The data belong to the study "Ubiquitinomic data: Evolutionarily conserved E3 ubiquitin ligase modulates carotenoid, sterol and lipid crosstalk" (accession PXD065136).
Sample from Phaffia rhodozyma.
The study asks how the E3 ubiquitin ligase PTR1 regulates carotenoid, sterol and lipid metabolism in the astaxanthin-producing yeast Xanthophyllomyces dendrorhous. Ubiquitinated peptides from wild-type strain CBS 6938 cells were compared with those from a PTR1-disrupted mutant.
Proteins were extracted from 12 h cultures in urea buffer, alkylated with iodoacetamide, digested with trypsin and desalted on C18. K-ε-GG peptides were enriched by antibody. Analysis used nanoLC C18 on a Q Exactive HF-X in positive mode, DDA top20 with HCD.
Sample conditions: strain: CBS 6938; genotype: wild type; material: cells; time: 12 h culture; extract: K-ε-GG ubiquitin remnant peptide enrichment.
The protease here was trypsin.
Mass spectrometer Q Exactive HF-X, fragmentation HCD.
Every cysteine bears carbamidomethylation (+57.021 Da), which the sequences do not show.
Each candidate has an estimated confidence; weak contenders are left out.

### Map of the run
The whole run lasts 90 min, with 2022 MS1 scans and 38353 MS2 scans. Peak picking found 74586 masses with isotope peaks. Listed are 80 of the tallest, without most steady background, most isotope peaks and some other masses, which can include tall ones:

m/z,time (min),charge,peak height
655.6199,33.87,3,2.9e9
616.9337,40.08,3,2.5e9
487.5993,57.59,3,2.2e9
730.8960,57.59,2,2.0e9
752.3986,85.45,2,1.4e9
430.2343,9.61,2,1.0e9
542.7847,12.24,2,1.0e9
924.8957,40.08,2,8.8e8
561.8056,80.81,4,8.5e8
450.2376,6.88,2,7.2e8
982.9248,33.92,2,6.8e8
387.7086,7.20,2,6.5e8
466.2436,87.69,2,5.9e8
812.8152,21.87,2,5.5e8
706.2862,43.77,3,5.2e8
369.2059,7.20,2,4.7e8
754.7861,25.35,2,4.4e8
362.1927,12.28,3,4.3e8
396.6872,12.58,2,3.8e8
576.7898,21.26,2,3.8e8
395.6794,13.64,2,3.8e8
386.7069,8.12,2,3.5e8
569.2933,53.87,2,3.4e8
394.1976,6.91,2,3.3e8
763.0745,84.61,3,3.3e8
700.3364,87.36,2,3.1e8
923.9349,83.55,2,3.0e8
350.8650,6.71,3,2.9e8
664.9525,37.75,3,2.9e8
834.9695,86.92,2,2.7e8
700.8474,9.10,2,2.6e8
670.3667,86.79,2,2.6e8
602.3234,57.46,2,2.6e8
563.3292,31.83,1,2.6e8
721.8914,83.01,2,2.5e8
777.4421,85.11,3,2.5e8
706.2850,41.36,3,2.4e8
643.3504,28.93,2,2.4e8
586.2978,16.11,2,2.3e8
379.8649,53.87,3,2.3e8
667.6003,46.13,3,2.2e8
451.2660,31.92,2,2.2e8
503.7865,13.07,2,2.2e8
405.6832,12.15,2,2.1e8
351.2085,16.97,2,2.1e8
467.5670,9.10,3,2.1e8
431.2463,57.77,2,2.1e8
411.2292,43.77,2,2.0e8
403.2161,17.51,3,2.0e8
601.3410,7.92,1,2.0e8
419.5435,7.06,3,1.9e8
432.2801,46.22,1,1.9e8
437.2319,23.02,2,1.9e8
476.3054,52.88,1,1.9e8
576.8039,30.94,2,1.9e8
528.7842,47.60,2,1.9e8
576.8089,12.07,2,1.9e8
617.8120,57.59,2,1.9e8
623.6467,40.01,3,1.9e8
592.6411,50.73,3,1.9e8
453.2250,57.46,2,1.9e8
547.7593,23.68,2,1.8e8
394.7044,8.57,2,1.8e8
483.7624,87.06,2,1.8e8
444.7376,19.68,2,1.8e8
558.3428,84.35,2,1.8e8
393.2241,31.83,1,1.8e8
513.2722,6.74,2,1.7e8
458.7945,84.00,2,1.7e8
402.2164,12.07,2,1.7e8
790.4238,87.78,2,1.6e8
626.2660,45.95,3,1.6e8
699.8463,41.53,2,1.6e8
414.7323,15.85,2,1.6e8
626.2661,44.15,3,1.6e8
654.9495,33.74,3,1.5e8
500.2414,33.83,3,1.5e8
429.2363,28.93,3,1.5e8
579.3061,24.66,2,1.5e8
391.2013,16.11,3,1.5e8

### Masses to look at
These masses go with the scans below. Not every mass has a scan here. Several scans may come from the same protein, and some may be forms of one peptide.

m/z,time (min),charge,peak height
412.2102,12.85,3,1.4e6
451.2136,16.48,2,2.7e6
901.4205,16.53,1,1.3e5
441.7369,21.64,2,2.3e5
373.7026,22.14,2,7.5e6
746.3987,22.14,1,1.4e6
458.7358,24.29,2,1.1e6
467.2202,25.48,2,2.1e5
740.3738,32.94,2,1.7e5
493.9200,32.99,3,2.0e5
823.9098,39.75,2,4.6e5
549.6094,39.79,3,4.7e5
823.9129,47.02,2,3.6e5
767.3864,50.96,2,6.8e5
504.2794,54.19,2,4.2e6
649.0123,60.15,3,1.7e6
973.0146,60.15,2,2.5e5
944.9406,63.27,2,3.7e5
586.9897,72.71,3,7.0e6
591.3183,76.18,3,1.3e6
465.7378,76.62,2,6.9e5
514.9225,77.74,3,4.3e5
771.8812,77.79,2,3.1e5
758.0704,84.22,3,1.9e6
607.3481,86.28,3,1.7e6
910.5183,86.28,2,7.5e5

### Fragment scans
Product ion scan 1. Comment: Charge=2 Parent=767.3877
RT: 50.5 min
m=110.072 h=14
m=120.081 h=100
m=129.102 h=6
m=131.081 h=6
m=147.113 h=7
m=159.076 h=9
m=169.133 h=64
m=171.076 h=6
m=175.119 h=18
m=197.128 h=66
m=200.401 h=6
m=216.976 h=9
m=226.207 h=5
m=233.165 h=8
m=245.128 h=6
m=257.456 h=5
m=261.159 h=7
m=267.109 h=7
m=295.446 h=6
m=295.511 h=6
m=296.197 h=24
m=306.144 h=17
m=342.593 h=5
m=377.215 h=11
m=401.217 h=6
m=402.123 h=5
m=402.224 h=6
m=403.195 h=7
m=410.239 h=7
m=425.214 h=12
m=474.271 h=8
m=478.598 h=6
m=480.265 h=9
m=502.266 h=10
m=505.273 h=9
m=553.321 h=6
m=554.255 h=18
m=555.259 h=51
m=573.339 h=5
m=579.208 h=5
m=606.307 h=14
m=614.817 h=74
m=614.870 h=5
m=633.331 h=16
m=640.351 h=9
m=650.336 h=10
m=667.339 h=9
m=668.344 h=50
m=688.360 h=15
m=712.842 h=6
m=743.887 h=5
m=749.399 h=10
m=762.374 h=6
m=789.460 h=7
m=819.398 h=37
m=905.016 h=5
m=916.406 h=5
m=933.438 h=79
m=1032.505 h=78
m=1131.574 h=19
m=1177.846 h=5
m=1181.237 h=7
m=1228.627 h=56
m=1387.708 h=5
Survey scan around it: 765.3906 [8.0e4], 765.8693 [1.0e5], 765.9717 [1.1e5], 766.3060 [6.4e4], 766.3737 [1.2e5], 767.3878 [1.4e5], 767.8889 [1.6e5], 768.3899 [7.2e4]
ID: TGFPVVNGEQQTTR (99%)
From: Uncharacterized conserved protein (A0A0F7SH21, Phaffia rhodozyma)
Identified fragments: {"immonium F": 120.081, "y8": 933.438, "y9": 1032.505, "y11++": 614.817, "internal PV": 197.128, "internal PV-CO": 169.133, "y11": 1228.627, "y7": 819.398, "internal PVV": 296.197, "y10": 1131.574, "y1": 175.119, "b3": 306.144, "y5": 633.331, "y11-NH3++": 606.307, "y3": 377.215, "b5": 502.266, "y4": 505.273, "b2": 159.076, "a5": 474.271, "b4": 403.195, "internal PVVN": 410.239, "a2": 131.081, "y6": 762.374, "internal FP": 245.128, "internal GFPV": 401.217, "y8-NH3": 916.406}

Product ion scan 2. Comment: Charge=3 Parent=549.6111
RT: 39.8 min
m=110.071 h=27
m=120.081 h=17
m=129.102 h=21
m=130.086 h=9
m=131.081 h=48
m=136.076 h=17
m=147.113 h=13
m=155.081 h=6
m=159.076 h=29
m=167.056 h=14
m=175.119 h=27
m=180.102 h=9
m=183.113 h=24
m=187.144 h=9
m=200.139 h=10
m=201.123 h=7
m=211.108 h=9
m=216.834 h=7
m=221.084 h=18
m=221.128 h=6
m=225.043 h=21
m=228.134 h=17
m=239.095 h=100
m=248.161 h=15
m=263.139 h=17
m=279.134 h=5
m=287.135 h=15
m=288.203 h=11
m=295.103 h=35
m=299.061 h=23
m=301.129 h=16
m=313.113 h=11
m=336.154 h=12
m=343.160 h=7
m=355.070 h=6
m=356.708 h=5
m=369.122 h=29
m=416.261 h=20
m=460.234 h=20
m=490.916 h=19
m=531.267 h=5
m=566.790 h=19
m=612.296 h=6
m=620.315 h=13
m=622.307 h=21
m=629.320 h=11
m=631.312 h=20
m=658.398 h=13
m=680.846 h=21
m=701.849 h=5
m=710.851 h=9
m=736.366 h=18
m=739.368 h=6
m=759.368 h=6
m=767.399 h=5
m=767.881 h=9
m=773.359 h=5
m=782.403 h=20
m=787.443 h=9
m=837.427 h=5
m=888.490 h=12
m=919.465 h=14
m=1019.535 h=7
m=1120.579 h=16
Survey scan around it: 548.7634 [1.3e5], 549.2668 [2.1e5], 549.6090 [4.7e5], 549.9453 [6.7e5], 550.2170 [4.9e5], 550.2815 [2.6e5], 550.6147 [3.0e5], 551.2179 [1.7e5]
ID: SAQVEGGVHGLNSYTK (99%)
From: Inosine-5'-monophosphate dehydrogenase (A0A0F7SXB9, Phaffia rhodozyma)
Identified fragments: {"a2": 131.081, "b2": 159.076, "immonium H": 110.071, "y1-H2O": 129.102, "y13++": 680.846, "y12-H2O++": 622.307, "y12++": 631.312, "y7": 782.403, "y8++": 460.234, "y11++": 566.790, "y14-NH3++": 736.366, "immonium Y": 136.076, "y2": 248.161, "b3": 287.135, "y8": 919.465, "y1": 147.113, "y1-NH3": 130.086, "internal VEGG": 343.160, "y5": 612.296}

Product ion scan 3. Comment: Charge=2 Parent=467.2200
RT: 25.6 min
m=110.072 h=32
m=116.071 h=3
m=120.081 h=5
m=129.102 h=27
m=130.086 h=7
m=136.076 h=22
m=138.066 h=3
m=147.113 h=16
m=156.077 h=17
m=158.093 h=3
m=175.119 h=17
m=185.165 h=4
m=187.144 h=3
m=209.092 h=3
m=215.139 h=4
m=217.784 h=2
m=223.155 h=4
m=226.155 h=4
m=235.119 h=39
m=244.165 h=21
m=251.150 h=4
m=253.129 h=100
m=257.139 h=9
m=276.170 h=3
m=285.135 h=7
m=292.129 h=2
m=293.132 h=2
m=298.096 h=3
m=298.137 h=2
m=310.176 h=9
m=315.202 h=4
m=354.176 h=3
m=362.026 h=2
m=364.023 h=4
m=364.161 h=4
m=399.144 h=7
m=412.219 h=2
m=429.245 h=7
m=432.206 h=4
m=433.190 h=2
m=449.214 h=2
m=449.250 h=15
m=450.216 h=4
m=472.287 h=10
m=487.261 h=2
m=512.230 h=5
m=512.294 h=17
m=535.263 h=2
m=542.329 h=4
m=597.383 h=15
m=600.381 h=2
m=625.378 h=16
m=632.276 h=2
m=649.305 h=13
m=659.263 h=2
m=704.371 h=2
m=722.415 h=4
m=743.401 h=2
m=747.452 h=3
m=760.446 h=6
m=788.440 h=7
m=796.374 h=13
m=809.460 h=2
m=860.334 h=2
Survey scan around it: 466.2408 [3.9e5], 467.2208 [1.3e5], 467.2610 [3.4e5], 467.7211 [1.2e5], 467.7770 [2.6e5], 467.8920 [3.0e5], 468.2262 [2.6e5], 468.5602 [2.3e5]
ID: HFNSSWR (95%)
From: Rac GTPase-activating protein BCR/ABR (A0A0F7SS49, Phaffia rhodozyma)
Identified fragments: {"immonium H": 110.072, "y1": 175.119, "y6": 796.374, "y5": 649.305, "a2": 257.139, "b2": 285.135, "immonium F": 120.081, "y1-NH3": 158.093, "y4": 535.263, "y5-NH3": 632.276}

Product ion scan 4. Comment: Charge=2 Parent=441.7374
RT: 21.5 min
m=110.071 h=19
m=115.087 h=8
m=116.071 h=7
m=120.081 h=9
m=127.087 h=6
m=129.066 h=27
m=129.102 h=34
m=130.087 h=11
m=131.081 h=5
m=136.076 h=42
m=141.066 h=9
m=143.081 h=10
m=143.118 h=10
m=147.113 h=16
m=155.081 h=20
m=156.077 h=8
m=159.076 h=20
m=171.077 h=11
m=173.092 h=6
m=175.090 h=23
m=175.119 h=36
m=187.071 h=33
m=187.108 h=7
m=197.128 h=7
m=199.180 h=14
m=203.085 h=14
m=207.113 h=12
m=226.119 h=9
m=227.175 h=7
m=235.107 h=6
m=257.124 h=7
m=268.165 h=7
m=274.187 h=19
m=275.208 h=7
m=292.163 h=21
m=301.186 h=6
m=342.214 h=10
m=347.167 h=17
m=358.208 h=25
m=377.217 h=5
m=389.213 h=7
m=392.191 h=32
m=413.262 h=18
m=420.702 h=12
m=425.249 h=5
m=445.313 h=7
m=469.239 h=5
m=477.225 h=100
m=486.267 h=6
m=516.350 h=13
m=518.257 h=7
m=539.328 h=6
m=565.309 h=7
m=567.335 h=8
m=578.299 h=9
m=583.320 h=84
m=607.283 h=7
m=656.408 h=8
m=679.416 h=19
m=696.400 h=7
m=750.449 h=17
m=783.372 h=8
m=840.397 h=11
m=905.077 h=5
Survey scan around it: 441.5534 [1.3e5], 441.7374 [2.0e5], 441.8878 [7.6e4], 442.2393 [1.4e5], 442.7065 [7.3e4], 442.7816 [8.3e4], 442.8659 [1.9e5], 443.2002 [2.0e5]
ID: GEIPQGPGK (99%)
From: 60s ribosomal protein l23 (A0A0F7SEF3, Phaffia rhodozyma)
Identified fragments: {"y6": 583.320, "y1-H2O": 129.102, "b2": 187.071, "y4": 358.208, "y6++": 292.163, "a2": 159.076, "y1": 147.113, "y1-NH3": 130.087, "y2-NH3": 187.108, "y7": 696.400, "y3": 301.186, "y5": 486.267, "y5-NH3": 469.239}
Likely co-fragmented peptide: MAYAGLKK (2+), giving b2 203.085, y2 275.208, y4 445.313, y5 516.350, y6 679.416, y7 750.449

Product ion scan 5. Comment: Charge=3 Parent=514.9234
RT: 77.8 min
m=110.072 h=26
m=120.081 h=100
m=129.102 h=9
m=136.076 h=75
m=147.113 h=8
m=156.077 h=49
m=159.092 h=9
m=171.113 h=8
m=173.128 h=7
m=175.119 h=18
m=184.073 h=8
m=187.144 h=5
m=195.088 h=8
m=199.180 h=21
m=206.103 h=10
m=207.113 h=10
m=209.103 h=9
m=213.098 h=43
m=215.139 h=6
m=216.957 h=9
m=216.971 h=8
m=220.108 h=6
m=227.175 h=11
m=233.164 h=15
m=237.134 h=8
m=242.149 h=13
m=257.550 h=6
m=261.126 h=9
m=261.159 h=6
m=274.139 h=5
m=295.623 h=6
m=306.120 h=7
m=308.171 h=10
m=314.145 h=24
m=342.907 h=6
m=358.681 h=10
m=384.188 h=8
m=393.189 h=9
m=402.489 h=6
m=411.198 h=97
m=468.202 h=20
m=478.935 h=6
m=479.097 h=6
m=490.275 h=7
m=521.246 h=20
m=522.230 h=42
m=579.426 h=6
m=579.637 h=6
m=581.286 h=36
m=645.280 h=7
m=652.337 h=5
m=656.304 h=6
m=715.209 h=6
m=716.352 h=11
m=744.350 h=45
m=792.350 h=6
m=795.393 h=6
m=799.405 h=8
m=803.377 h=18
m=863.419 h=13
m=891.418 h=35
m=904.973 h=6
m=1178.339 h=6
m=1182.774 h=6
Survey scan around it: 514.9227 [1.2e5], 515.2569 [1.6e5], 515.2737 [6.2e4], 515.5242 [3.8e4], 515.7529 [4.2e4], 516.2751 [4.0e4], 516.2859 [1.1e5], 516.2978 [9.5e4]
ID: VHACLYFLQPTGH (99%)
From: Cell division control gtp binding protein (A0A0F7SUG2, Phaffia rhodozyma)
Identified fragments: {"immonium F": 120.081, "y4": 411.198, "immonium Y": 136.076, "y1": 156.077, "b6": 744.350, "y2": 213.098, "y5-NH3": 522.230, "b5": 581.286, "b7": 891.418, "immonium H": 110.072, "y3": 314.145, "b4": 468.202, "y5-H2O": 521.246, "internal FL-CO": 233.164, "a7": 863.419, "internal LQ": 242.149, "a6": 716.352, "y4++": 206.103, "b3": 308.171, "y5-H2O++": 261.126, "internal HA": 209.103, "y4-H2O": 393.189, "internal QPTG": 384.188, "y2-H2O": 195.088, "y7": 799.405, "b2": 237.134, "internal FL": 261.159, "y6": 652.337}

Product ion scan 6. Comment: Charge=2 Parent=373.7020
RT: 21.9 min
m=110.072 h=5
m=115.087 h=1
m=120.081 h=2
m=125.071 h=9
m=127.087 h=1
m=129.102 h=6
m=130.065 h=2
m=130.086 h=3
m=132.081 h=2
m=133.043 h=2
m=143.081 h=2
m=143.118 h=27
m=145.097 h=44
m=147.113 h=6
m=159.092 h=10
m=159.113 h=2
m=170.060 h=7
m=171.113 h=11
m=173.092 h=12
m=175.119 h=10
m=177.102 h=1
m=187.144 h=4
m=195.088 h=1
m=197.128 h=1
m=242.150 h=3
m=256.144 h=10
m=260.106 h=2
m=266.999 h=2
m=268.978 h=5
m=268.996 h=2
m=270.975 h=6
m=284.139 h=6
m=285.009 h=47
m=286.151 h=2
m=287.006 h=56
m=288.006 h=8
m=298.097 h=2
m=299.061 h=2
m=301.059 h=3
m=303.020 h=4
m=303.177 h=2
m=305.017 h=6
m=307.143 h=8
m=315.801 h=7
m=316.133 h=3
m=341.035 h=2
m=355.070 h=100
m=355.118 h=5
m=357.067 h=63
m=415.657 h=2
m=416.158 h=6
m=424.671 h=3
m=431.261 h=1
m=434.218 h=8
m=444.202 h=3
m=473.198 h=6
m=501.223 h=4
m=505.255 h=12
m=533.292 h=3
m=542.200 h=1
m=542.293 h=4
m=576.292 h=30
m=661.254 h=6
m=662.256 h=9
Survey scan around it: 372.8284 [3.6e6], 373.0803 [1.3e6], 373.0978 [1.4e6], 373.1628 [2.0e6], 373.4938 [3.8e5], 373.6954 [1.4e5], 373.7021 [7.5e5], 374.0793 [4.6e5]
ID: GLAAMQR (98%)
From: Nadh dehydrogenase subunit 1 (A0A0F7SIU3, Phaffia rhodozyma)
Identified fragments: {"y5": 576.292, "a2": 143.118, "y4": 505.255, "b2": 171.113, "y1": 175.119, "y3": 434.218, "b3": 242.150, "y2-NH3": 286.151, "y2": 303.177}

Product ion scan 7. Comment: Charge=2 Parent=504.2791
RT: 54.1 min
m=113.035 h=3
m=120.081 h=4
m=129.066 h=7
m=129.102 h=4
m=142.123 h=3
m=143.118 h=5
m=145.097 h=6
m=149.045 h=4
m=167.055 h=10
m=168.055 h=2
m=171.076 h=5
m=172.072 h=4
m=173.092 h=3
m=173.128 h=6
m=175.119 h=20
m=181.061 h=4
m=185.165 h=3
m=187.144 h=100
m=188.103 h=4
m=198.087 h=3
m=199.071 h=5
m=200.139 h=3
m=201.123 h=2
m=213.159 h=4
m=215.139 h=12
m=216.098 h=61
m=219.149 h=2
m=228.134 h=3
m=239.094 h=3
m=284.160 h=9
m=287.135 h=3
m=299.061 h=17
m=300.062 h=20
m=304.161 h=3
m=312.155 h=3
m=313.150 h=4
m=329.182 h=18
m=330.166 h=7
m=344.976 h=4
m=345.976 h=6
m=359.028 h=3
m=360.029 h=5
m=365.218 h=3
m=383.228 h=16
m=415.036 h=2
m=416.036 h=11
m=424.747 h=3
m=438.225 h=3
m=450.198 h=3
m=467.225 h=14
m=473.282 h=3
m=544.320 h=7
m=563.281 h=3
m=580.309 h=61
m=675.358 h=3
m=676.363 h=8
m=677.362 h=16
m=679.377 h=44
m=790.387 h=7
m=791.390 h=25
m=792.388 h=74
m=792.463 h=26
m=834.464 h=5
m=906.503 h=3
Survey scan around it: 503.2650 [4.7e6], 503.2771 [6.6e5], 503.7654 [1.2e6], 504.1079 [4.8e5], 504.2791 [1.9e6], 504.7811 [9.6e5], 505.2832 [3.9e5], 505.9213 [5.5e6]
ID: TNLVLYER (99%)
From: Cell division control gtp binding protein (A0A0F7SUG2, Phaffia rhodozyma)
Identified fragments: {"y4": 580.309, "b2": 216.098, "y5": 679.377, "y6": 792.463, "y1": 175.119, "b3": 329.182, "y3": 467.225, "b2-NH3": 199.071, "a2": 188.103, "b3-NH3": 312.155, "y7": 906.503, "b2-H2O": 198.087, "y2-NH3": 287.135, "y3-NH3": 450.198, "y4-NH3": 563.281, "y2": 304.161}
Likely co-fragmented peptide: TIDMANIAR (2+), giving b2 215.139, b3 330.166, y4 473.282, y5 544.320, y6 675.358, y7 790.387

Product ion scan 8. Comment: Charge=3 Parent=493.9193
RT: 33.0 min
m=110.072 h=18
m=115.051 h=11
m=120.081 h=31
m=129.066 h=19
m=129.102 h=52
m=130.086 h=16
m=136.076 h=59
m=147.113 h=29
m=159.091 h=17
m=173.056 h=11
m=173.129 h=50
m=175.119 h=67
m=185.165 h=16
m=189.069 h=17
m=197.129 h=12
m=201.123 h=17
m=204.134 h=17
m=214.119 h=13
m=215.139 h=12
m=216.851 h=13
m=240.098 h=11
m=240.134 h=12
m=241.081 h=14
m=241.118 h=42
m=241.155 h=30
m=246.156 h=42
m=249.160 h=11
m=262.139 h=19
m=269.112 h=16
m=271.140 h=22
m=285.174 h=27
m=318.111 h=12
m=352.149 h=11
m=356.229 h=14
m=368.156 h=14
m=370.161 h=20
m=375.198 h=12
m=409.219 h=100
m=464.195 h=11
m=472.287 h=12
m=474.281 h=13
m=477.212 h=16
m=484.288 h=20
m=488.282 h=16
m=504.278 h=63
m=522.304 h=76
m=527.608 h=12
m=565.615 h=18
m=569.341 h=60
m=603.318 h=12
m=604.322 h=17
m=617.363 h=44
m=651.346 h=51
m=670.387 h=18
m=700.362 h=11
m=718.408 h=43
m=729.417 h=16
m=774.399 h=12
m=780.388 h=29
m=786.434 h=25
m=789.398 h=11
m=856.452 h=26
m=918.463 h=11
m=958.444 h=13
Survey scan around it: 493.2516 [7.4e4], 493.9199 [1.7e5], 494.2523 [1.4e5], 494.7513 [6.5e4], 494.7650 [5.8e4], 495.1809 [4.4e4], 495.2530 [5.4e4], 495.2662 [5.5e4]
ID: LK[GG]QSEEELYAR (99%)
From: Cell division control gtp binding protein (A0A0F7SUG2, Phaffia rhodozyma)
Identified fragments: {"y3": 409.219, "y4": 522.304, "y1": 175.119, "immonium Y": 136.076, "y5": 651.346, "y2": 246.156, "y6": 780.388, "b3": 484.288, "b2": 356.229, "b7": 958.444, "b5": 700.362}

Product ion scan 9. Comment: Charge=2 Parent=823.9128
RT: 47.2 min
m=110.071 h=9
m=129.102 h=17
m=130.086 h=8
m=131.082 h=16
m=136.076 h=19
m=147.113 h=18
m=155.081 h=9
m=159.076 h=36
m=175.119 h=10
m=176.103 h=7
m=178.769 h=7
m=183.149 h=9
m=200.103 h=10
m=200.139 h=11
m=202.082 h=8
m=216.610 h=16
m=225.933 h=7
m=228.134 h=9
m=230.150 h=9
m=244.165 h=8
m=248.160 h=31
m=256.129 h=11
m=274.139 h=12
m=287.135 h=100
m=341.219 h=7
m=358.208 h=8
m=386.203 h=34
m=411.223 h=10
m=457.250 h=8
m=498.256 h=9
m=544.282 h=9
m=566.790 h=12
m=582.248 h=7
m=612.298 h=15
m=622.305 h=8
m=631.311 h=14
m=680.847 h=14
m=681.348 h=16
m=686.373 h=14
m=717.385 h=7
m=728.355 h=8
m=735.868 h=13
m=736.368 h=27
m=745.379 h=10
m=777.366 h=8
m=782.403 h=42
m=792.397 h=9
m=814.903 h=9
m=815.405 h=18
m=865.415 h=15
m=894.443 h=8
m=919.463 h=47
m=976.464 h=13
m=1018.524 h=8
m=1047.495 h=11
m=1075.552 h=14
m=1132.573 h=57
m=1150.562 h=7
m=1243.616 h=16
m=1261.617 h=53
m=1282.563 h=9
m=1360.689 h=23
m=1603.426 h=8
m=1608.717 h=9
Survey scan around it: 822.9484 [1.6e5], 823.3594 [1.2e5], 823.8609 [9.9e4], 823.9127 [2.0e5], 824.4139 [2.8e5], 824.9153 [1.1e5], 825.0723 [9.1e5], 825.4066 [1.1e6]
Same neutral mass as scan 2, at another charge, but 7 min later. Shared peaks include that scan's y1, y2, y5, y7, y8, y11++, y12++ and y13++.
ID: SAQVEGGVHGLNSYTK (99%)
From: Inosine-5'-monophosphate dehydrogenase (A0A0F7SXB9, Phaffia rhodozyma)
Identified fragments: {"b3": 287.135, "y11": 1132.573, "y12": 1261.617, "y8": 919.463, "y7": 782.403, "b2": 159.076, "b4": 386.203, "y2": 248.160, "y14-NH3++": 736.368, "y13": 1360.689, "immonium Y": 136.076, "y1": 147.113, "y1-H2O": 129.102, "y12-H2O": 1243.616, "a2": 131.082, "y13++ M+1": 681.348, "b9": 865.415, "y5": 612.298, "y13++": 680.847, "y10": 1075.552, "y12++": 631.311, "y14-H2O++": 735.868, "y11++": 566.790, "internal QV-CO": 200.139, "y3": 411.223, "internal AQ": 200.103, "y4": 498.256, "internal QV": 228.134, "p-H2O++": 814.903, "immonium H": 110.071, "y2-H2O": 230.150, "a4": 358.208, "y9": 1018.524, "internal NS": 202.082, "y1-NH3": 130.086, "y12-H2O++": 622.305, "b8": 728.355}

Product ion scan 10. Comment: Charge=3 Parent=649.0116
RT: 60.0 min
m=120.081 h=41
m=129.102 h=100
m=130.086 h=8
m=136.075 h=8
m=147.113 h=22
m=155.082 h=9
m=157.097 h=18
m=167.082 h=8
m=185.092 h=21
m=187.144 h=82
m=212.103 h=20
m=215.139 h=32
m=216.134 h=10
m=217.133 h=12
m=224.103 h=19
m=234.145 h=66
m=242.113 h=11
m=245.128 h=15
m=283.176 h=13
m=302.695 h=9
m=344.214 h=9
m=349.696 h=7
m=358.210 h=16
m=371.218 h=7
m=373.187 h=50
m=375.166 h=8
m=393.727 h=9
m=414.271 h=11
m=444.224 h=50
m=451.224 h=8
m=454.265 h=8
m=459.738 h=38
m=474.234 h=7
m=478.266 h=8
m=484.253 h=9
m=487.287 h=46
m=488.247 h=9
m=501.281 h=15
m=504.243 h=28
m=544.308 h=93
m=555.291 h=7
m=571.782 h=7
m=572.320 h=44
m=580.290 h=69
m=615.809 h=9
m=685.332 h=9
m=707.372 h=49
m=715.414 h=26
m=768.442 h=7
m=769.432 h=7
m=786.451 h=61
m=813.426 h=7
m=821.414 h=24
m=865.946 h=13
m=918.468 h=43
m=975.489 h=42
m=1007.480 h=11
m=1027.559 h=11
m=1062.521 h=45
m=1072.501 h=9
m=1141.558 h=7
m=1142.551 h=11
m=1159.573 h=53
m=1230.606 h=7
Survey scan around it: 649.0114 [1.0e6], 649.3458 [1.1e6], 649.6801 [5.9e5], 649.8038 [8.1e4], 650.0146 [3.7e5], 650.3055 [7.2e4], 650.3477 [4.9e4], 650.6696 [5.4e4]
ID: TLKPFQAPSGPNYGPGVSK (99%)
From: Signal recognition particle receptor, alpha subunit (A0A0F7STR8, Phaffia rhodozyma)
Identified fragments: {"y1-H2O": 129.102, "y6": 544.308, "a2": 187.144, "y12++": 580.290, "y2": 234.145, "b7": 786.451, "y12": 1159.573, "internal PFQ": 373.187, "internal PFQA": 444.224, "y7": 707.372, "y5": 487.287, "y11": 1062.521, "y9": 918.468, "y10": 975.489, "immonium F": 120.081, "y9++": 459.738, "b2": 215.139, "b6": 715.414, "y8": 821.414, "y1": 147.113, "internal PS": 185.092, "internal PN": 212.103, "internal PSG-H2O": 224.103, "internal GV": 157.097, "b6++": 358.210, "internal PF": 245.128, "internal KPFQ": 501.281, "y17++": 865.946, "internal PF-CO": 217.133, "b10": 1027.559, "y12-NH3": 1142.551, "internal PSG": 242.113, "y2-H2O": 216.134, "y10++": 488.247, "b7++": 393.727, "internal GP": 155.082, "y13++": 615.809, "internal PNY": 375.166, "y9-NH3++": 451.224, "y1-NH3": 130.086, "immonium Y": 136.075, "internal PS-H2O": 167.082, "y12-H2O": 1141.558, "b6-NH3++": 349.696, "y12-NH3++": 571.782, "b7-H2O": 768.442, "y13": 1230.606}

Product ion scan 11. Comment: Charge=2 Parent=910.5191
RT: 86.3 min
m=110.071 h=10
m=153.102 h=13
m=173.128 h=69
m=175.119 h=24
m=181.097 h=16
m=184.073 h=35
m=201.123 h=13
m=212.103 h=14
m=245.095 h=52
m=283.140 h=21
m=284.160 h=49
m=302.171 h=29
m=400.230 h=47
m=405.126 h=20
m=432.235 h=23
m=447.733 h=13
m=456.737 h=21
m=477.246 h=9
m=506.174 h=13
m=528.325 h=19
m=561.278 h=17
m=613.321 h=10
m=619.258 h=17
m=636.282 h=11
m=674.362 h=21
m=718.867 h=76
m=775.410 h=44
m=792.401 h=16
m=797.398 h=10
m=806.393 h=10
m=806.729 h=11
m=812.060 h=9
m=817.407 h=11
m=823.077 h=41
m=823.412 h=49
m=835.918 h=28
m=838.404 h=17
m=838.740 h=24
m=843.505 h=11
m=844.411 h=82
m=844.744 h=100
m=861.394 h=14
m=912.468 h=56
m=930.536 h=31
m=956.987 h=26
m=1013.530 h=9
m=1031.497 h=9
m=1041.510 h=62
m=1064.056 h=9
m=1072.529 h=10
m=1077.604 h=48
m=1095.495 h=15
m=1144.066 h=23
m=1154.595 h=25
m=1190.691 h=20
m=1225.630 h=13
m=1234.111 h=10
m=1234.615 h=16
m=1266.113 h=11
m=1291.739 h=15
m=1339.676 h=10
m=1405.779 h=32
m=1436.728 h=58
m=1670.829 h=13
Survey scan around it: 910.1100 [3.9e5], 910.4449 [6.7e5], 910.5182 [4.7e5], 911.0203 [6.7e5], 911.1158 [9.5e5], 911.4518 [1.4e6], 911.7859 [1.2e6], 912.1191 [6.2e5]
ID: STLINTLFSTTIKPQR (98%)
From: Cell division control gtp binding protein (A0A0F7SUG2, Phaffia rhodozyma)
Identified fragments: {"b3-H2O": 284.160, "y9": 1077.604, "y3": 400.230, "y12": 1405.779, "y8": 930.536, "b3": 302.171, "y1": 175.119, "y10": 1190.691, "y4": 528.325, "y11": 1291.739, "y7": 843.505, "b6-NH3": 613.321}

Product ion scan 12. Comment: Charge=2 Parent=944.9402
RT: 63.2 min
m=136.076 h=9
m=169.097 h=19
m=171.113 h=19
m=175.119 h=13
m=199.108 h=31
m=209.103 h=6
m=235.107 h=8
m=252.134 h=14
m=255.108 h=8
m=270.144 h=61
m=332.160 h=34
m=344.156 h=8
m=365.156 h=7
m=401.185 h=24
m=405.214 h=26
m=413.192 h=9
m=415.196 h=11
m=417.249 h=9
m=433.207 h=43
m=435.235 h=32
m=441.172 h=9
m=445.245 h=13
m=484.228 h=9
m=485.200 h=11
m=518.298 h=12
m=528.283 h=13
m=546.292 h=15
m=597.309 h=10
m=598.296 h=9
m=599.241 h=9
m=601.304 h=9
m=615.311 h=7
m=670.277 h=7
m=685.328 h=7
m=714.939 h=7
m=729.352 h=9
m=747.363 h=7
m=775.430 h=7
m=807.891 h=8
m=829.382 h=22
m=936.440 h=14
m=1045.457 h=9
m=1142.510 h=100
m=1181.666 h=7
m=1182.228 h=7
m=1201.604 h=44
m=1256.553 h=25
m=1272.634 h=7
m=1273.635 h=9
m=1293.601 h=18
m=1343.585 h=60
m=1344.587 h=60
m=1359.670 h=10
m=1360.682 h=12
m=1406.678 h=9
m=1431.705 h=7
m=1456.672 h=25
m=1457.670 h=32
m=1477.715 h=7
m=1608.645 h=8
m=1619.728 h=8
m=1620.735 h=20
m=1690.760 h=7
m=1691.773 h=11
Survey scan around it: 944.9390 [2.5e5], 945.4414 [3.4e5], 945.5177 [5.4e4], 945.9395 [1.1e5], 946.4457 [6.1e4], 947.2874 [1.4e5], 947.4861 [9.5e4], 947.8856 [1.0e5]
ID: TPAYLSNPSEGSSYPYR (99%)
From: p53-mediated apoptosis protein EI24/PIG8 (A0A0F7SIZ6, Phaffia rhodozyma)
Identified fragments: {"y10": 1142.510, "b3": 270.144, "y12 M+1": 1344.587, "y12": 1343.585, "b4": 433.207, "internal PAY": 332.160, "y13 M+1": 1457.670, "y3": 435.235, "b2": 199.108, "a4": 405.214, "y11": 1256.553, "y13": 1456.672, "y7": 829.382, "internal PA": 169.097, "a2": 171.113, "b5": 546.292, "b3-H2O": 252.134, "b5-H2O": 528.283, "y1": 175.119, "internal PAYL": 445.245, "a5": 518.298, "b4-H2O": 415.196, "y15 M+1": 1691.773, "immonium Y": 136.076, "y4": 598.296, "b7-H2O": 729.352, "y9": 1045.457, "internal AY": 235.107, "y14": 1619.728, "b7": 747.363, "y5": 685.328, "y15": 1690.760, "b6-H2O": 615.311}

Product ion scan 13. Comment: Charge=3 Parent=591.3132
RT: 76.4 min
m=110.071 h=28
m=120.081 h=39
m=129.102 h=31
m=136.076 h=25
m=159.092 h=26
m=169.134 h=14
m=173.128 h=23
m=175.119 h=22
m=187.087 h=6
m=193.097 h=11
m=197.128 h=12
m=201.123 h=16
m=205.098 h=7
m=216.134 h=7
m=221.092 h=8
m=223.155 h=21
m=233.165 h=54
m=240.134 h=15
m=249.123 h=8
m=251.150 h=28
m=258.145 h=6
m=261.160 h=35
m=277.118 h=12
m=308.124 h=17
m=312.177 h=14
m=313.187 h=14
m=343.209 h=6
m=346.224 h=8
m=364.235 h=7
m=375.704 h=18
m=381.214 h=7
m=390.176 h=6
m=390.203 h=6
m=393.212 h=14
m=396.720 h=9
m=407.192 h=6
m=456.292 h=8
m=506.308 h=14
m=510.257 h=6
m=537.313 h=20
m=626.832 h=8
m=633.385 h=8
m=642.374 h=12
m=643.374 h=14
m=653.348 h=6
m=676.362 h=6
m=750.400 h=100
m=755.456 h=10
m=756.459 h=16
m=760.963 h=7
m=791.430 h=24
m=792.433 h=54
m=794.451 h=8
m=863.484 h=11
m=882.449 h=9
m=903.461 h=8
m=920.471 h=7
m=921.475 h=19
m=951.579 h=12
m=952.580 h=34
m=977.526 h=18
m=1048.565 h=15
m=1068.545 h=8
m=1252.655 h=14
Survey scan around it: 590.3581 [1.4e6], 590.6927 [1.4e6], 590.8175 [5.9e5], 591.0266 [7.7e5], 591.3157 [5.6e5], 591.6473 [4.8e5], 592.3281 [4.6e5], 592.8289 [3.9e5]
ID: LSGYVGFANLPNQVHR (99%)
From: Cell division control gtp binding protein (A0A0F7SUG2, Phaffia rhodozyma)
Identified fragments: {"y6": 750.400, "immonium F": 120.081, "immonium H": 110.071, "immonium Y": 136.076, "a2": 173.128, "y1": 175.119, "y6++": 375.704, "y8": 977.526, "internal SGY": 308.124, "b2": 201.123, "b3-H2O": 240.134, "y9": 1048.565, "y2": 312.177, "y11": 1252.655, "y7": 863.484, "y11++": 626.832, "y5": 653.348, "b3": 258.145, "y12++": 676.362, "internal GFAN": 390.176, "internal SGYV": 407.192}
Likely co-fragmented peptide: HLIAAPSKPVLWIAPR (3+), giving b2 251.150, y3 343.209, b3 364.235, y4 456.292, b5 506.308, y5 642.374, y6 755.456, y8 951.579

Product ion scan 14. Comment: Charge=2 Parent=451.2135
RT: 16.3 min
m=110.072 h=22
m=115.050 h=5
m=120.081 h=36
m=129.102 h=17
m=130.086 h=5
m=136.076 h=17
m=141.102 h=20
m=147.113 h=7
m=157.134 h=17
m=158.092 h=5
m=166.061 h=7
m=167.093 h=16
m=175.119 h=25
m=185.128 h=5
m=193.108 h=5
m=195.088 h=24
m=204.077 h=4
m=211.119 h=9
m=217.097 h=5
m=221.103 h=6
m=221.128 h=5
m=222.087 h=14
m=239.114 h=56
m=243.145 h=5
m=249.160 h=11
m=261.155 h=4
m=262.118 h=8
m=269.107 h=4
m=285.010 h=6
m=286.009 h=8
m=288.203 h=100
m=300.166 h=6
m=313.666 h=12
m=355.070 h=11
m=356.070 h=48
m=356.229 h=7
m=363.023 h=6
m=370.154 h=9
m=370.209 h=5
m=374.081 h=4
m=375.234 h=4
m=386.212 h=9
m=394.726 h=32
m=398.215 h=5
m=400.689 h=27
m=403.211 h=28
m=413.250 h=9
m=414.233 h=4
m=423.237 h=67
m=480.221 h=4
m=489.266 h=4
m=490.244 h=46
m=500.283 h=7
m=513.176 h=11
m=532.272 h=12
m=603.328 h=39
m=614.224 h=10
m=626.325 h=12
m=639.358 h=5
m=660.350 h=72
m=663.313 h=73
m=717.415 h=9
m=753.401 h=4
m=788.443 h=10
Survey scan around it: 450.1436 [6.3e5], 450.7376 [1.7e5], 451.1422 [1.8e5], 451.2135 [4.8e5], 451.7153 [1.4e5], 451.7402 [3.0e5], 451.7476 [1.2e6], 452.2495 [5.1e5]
ID: THMEDLR (98%)
From: Cell division control gtp binding protein (A0A0F7SUG2, Phaffia rhodozyma)
Identified fragments: {"y2": 288.203, "y5": 663.313, "b2": 239.114, "y6++": 400.689, "y1": 175.119, "immonium H": 110.072, "y4": 532.272, "internal HMED": 513.176, "b5": 614.224, "b3": 370.154, "a2": 211.119, "b2-H2O": 221.103, "y1-NH3": 158.092}

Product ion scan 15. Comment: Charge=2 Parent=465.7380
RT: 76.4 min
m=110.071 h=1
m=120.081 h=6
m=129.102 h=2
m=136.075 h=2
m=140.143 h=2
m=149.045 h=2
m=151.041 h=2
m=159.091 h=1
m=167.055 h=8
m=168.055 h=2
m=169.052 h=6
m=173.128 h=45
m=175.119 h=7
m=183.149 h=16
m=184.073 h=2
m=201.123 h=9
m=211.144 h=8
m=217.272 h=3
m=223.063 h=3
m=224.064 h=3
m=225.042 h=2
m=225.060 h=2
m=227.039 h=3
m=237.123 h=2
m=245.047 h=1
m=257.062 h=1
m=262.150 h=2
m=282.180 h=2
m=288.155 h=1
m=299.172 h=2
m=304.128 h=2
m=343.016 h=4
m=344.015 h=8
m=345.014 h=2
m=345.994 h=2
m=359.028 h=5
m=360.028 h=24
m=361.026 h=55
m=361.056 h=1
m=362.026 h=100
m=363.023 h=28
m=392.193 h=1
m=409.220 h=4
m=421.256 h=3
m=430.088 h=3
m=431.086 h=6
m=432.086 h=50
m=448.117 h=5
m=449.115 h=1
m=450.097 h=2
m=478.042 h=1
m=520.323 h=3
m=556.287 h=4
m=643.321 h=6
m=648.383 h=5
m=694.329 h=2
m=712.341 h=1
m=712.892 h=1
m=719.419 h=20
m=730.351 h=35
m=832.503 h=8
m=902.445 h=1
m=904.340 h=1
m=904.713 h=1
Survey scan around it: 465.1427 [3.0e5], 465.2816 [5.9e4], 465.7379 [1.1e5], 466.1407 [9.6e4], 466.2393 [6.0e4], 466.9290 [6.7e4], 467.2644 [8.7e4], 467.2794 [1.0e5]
ID: SLSSFFSR (99%)
From: Signal recognition particle receptor, alpha subunit (A0A0F7STR8, Phaffia rhodozyma)
Identified fragments: {"a2": 173.128, "y6": 730.351, "b2": 201.123, "y1": 175.119, "y5": 643.321, "immonium F": 120.081, "y3": 409.220, "y4": 556.287, "y2": 262.150, "b3": 288.155, "y6-H2O": 712.341, "y3-NH3": 392.193}

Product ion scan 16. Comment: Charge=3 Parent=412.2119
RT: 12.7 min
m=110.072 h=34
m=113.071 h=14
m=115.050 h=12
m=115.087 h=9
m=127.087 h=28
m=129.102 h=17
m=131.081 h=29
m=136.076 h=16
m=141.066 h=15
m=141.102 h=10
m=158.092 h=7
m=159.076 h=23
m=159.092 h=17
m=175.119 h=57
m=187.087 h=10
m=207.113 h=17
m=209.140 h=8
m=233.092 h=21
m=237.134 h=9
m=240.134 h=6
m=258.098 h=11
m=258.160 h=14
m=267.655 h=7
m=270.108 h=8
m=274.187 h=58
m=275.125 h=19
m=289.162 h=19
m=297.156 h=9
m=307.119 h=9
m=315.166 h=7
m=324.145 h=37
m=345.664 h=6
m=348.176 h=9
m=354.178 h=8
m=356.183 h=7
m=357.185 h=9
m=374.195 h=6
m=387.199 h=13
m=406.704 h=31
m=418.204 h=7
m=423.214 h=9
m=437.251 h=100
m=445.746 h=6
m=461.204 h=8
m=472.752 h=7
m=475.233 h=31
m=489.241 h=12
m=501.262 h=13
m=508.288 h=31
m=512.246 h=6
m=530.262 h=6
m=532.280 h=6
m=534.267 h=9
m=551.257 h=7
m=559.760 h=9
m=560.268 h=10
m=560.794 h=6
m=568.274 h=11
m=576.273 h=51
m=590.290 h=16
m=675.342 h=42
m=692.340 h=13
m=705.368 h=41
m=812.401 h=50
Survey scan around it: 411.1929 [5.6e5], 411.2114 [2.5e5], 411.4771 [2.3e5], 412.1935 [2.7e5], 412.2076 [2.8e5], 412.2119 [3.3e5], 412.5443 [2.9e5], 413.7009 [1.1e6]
ID: VWHHVSAENR (90%)
From: 60s ribosomal protein l23 (A0A0F7SEF3, Phaffia rhodozyma)
Identified fragments: {"y1": 175.119, "y5": 576.273, "y7": 812.401, "y6": 675.342, "immonium H": 110.072, "y7++": 406.704, "y8++": 475.233, "y2": 289.162, "immonium W": 159.092, "a2": 258.160, "y4": 489.241, "y9++": 568.274, "b4": 560.268, "b3": 423.214, "y9-NH3++": 559.760, "internal WHH": 461.204, "y3": 418.204, "y1-NH3": 158.092, "a4": 532.280, "internal HHV": 374.195}

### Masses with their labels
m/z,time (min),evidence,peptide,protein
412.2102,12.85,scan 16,VWHHVSAENR,60s ribosomal protein l23 (A0A0F7SEF3)
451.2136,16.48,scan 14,THMEDLR,Cell division control gtp binding protein (A0A0F7SUG2)
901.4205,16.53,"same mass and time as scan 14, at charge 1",THMEDLR,Cell division control gtp binding protein (A0A0F7SUG2)
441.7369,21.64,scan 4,GEIPQGPGK,60s ribosomal protein l23 (A0A0F7SEF3)
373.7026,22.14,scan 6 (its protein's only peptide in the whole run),GLAAMQR,Nadh dehydrogenase subunit 1 (A0A0F7SIU3) (rests on one peptide)
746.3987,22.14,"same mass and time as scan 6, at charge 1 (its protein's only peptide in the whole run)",GLAAMQR,Nadh dehydrogenase subunit 1 (A0A0F7SIU3) (rests on one peptide)
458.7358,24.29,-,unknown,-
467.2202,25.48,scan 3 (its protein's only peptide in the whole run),HFNSSWR,Rac GTPase-activating protein BCR/ABR (A0A0F7SS49) (rests on one peptide)
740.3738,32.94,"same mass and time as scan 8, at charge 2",LK[GG]QSEEELYAR,Cell division control gtp binding protein (A0A0F7SUG2)
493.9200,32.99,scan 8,LK[GG]QSEEELYAR,Cell division control gtp binding protein (A0A0F7SUG2)
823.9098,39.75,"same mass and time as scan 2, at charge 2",SAQVEGGVHGLNSYTK,Inosine-5'-monophosphate dehydrogenase (A0A0F7SXB9)
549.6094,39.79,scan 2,SAQVEGGVHGLNSYTK,Inosine-5'-monophosphate dehydrogenase (A0A0F7SXB9)
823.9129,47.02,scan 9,SAQVEGGVHGLNSYTK,Inosine-5'-monophosphate dehydrogenase (A0A0F7SXB9)
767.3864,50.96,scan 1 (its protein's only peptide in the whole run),TGFPVVNGEQQTTR,Uncharacterized conserved protein (A0A0F7SH21) (rests on one peptide)
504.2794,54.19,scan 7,TNLVLYER,Cell division control gtp binding protein (A0A0F7SUG2)
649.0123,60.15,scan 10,TLKPFQAPSGPNYGPGVSK,"Signal recognition particle receptor, alpha subunit (A0A0F7STR8)"
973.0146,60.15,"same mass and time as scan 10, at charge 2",TLKPFQAPSGPNYGPGVSK,"Signal recognition particle receptor, alpha subunit (A0A0F7STR8)"
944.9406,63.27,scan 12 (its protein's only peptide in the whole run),TPAYLSNPSEGSSYPYR,p53-mediated apoptosis protein EI24/PIG8 (A0A0F7SIZ6) (rests on one peptide)
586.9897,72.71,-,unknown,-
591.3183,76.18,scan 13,LSGYVGFANLPNQVHR,Cell division control gtp binding protein (A0A0F7SUG2)
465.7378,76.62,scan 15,SLSSFFSR,"Signal recognition particle receptor, alpha subunit (A0A0F7STR8)"
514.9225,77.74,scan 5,VHACLYFLQPTGH,Cell division control gtp binding protein (A0A0F7SUG2)
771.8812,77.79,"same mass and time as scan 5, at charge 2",VHACLYFLQPTGH,Cell division control gtp binding protein (A0A0F7SUG2)
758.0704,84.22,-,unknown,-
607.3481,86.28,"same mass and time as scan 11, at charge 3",STLINTLFSTTIKPQR,Cell division control gtp binding protein (A0A0F7SUG2)
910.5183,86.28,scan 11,STLINTLFSTTIKPQR,Cell division control gtp binding protein (A0A0F7SUG2)

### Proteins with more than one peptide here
- Scans 4 and 16: 2 peptides of 60s ribosomal protein l23 (A0A0F7SEF3, Phaffia rhodozyma). These scans cover residues 15-24 and 153-161 of its 175 residues.
- Scans 5, 7, 8, 11, 13 and 14: 6 peptides of Cell division control gtp binding protein (A0A0F7SUG2, Phaffia rhodozyma). These scans cover residues 79-94, 116-131, 211-223, 349-355, 358-365 and 425-435 of its 484 residues.
- Scans 10 and 15: 2 peptides of Signal recognition particle receptor, alpha subunit (A0A0F7STR8, Phaffia rhodozyma). These scans cover residues 36-54 and 402-409 of its 740 residues.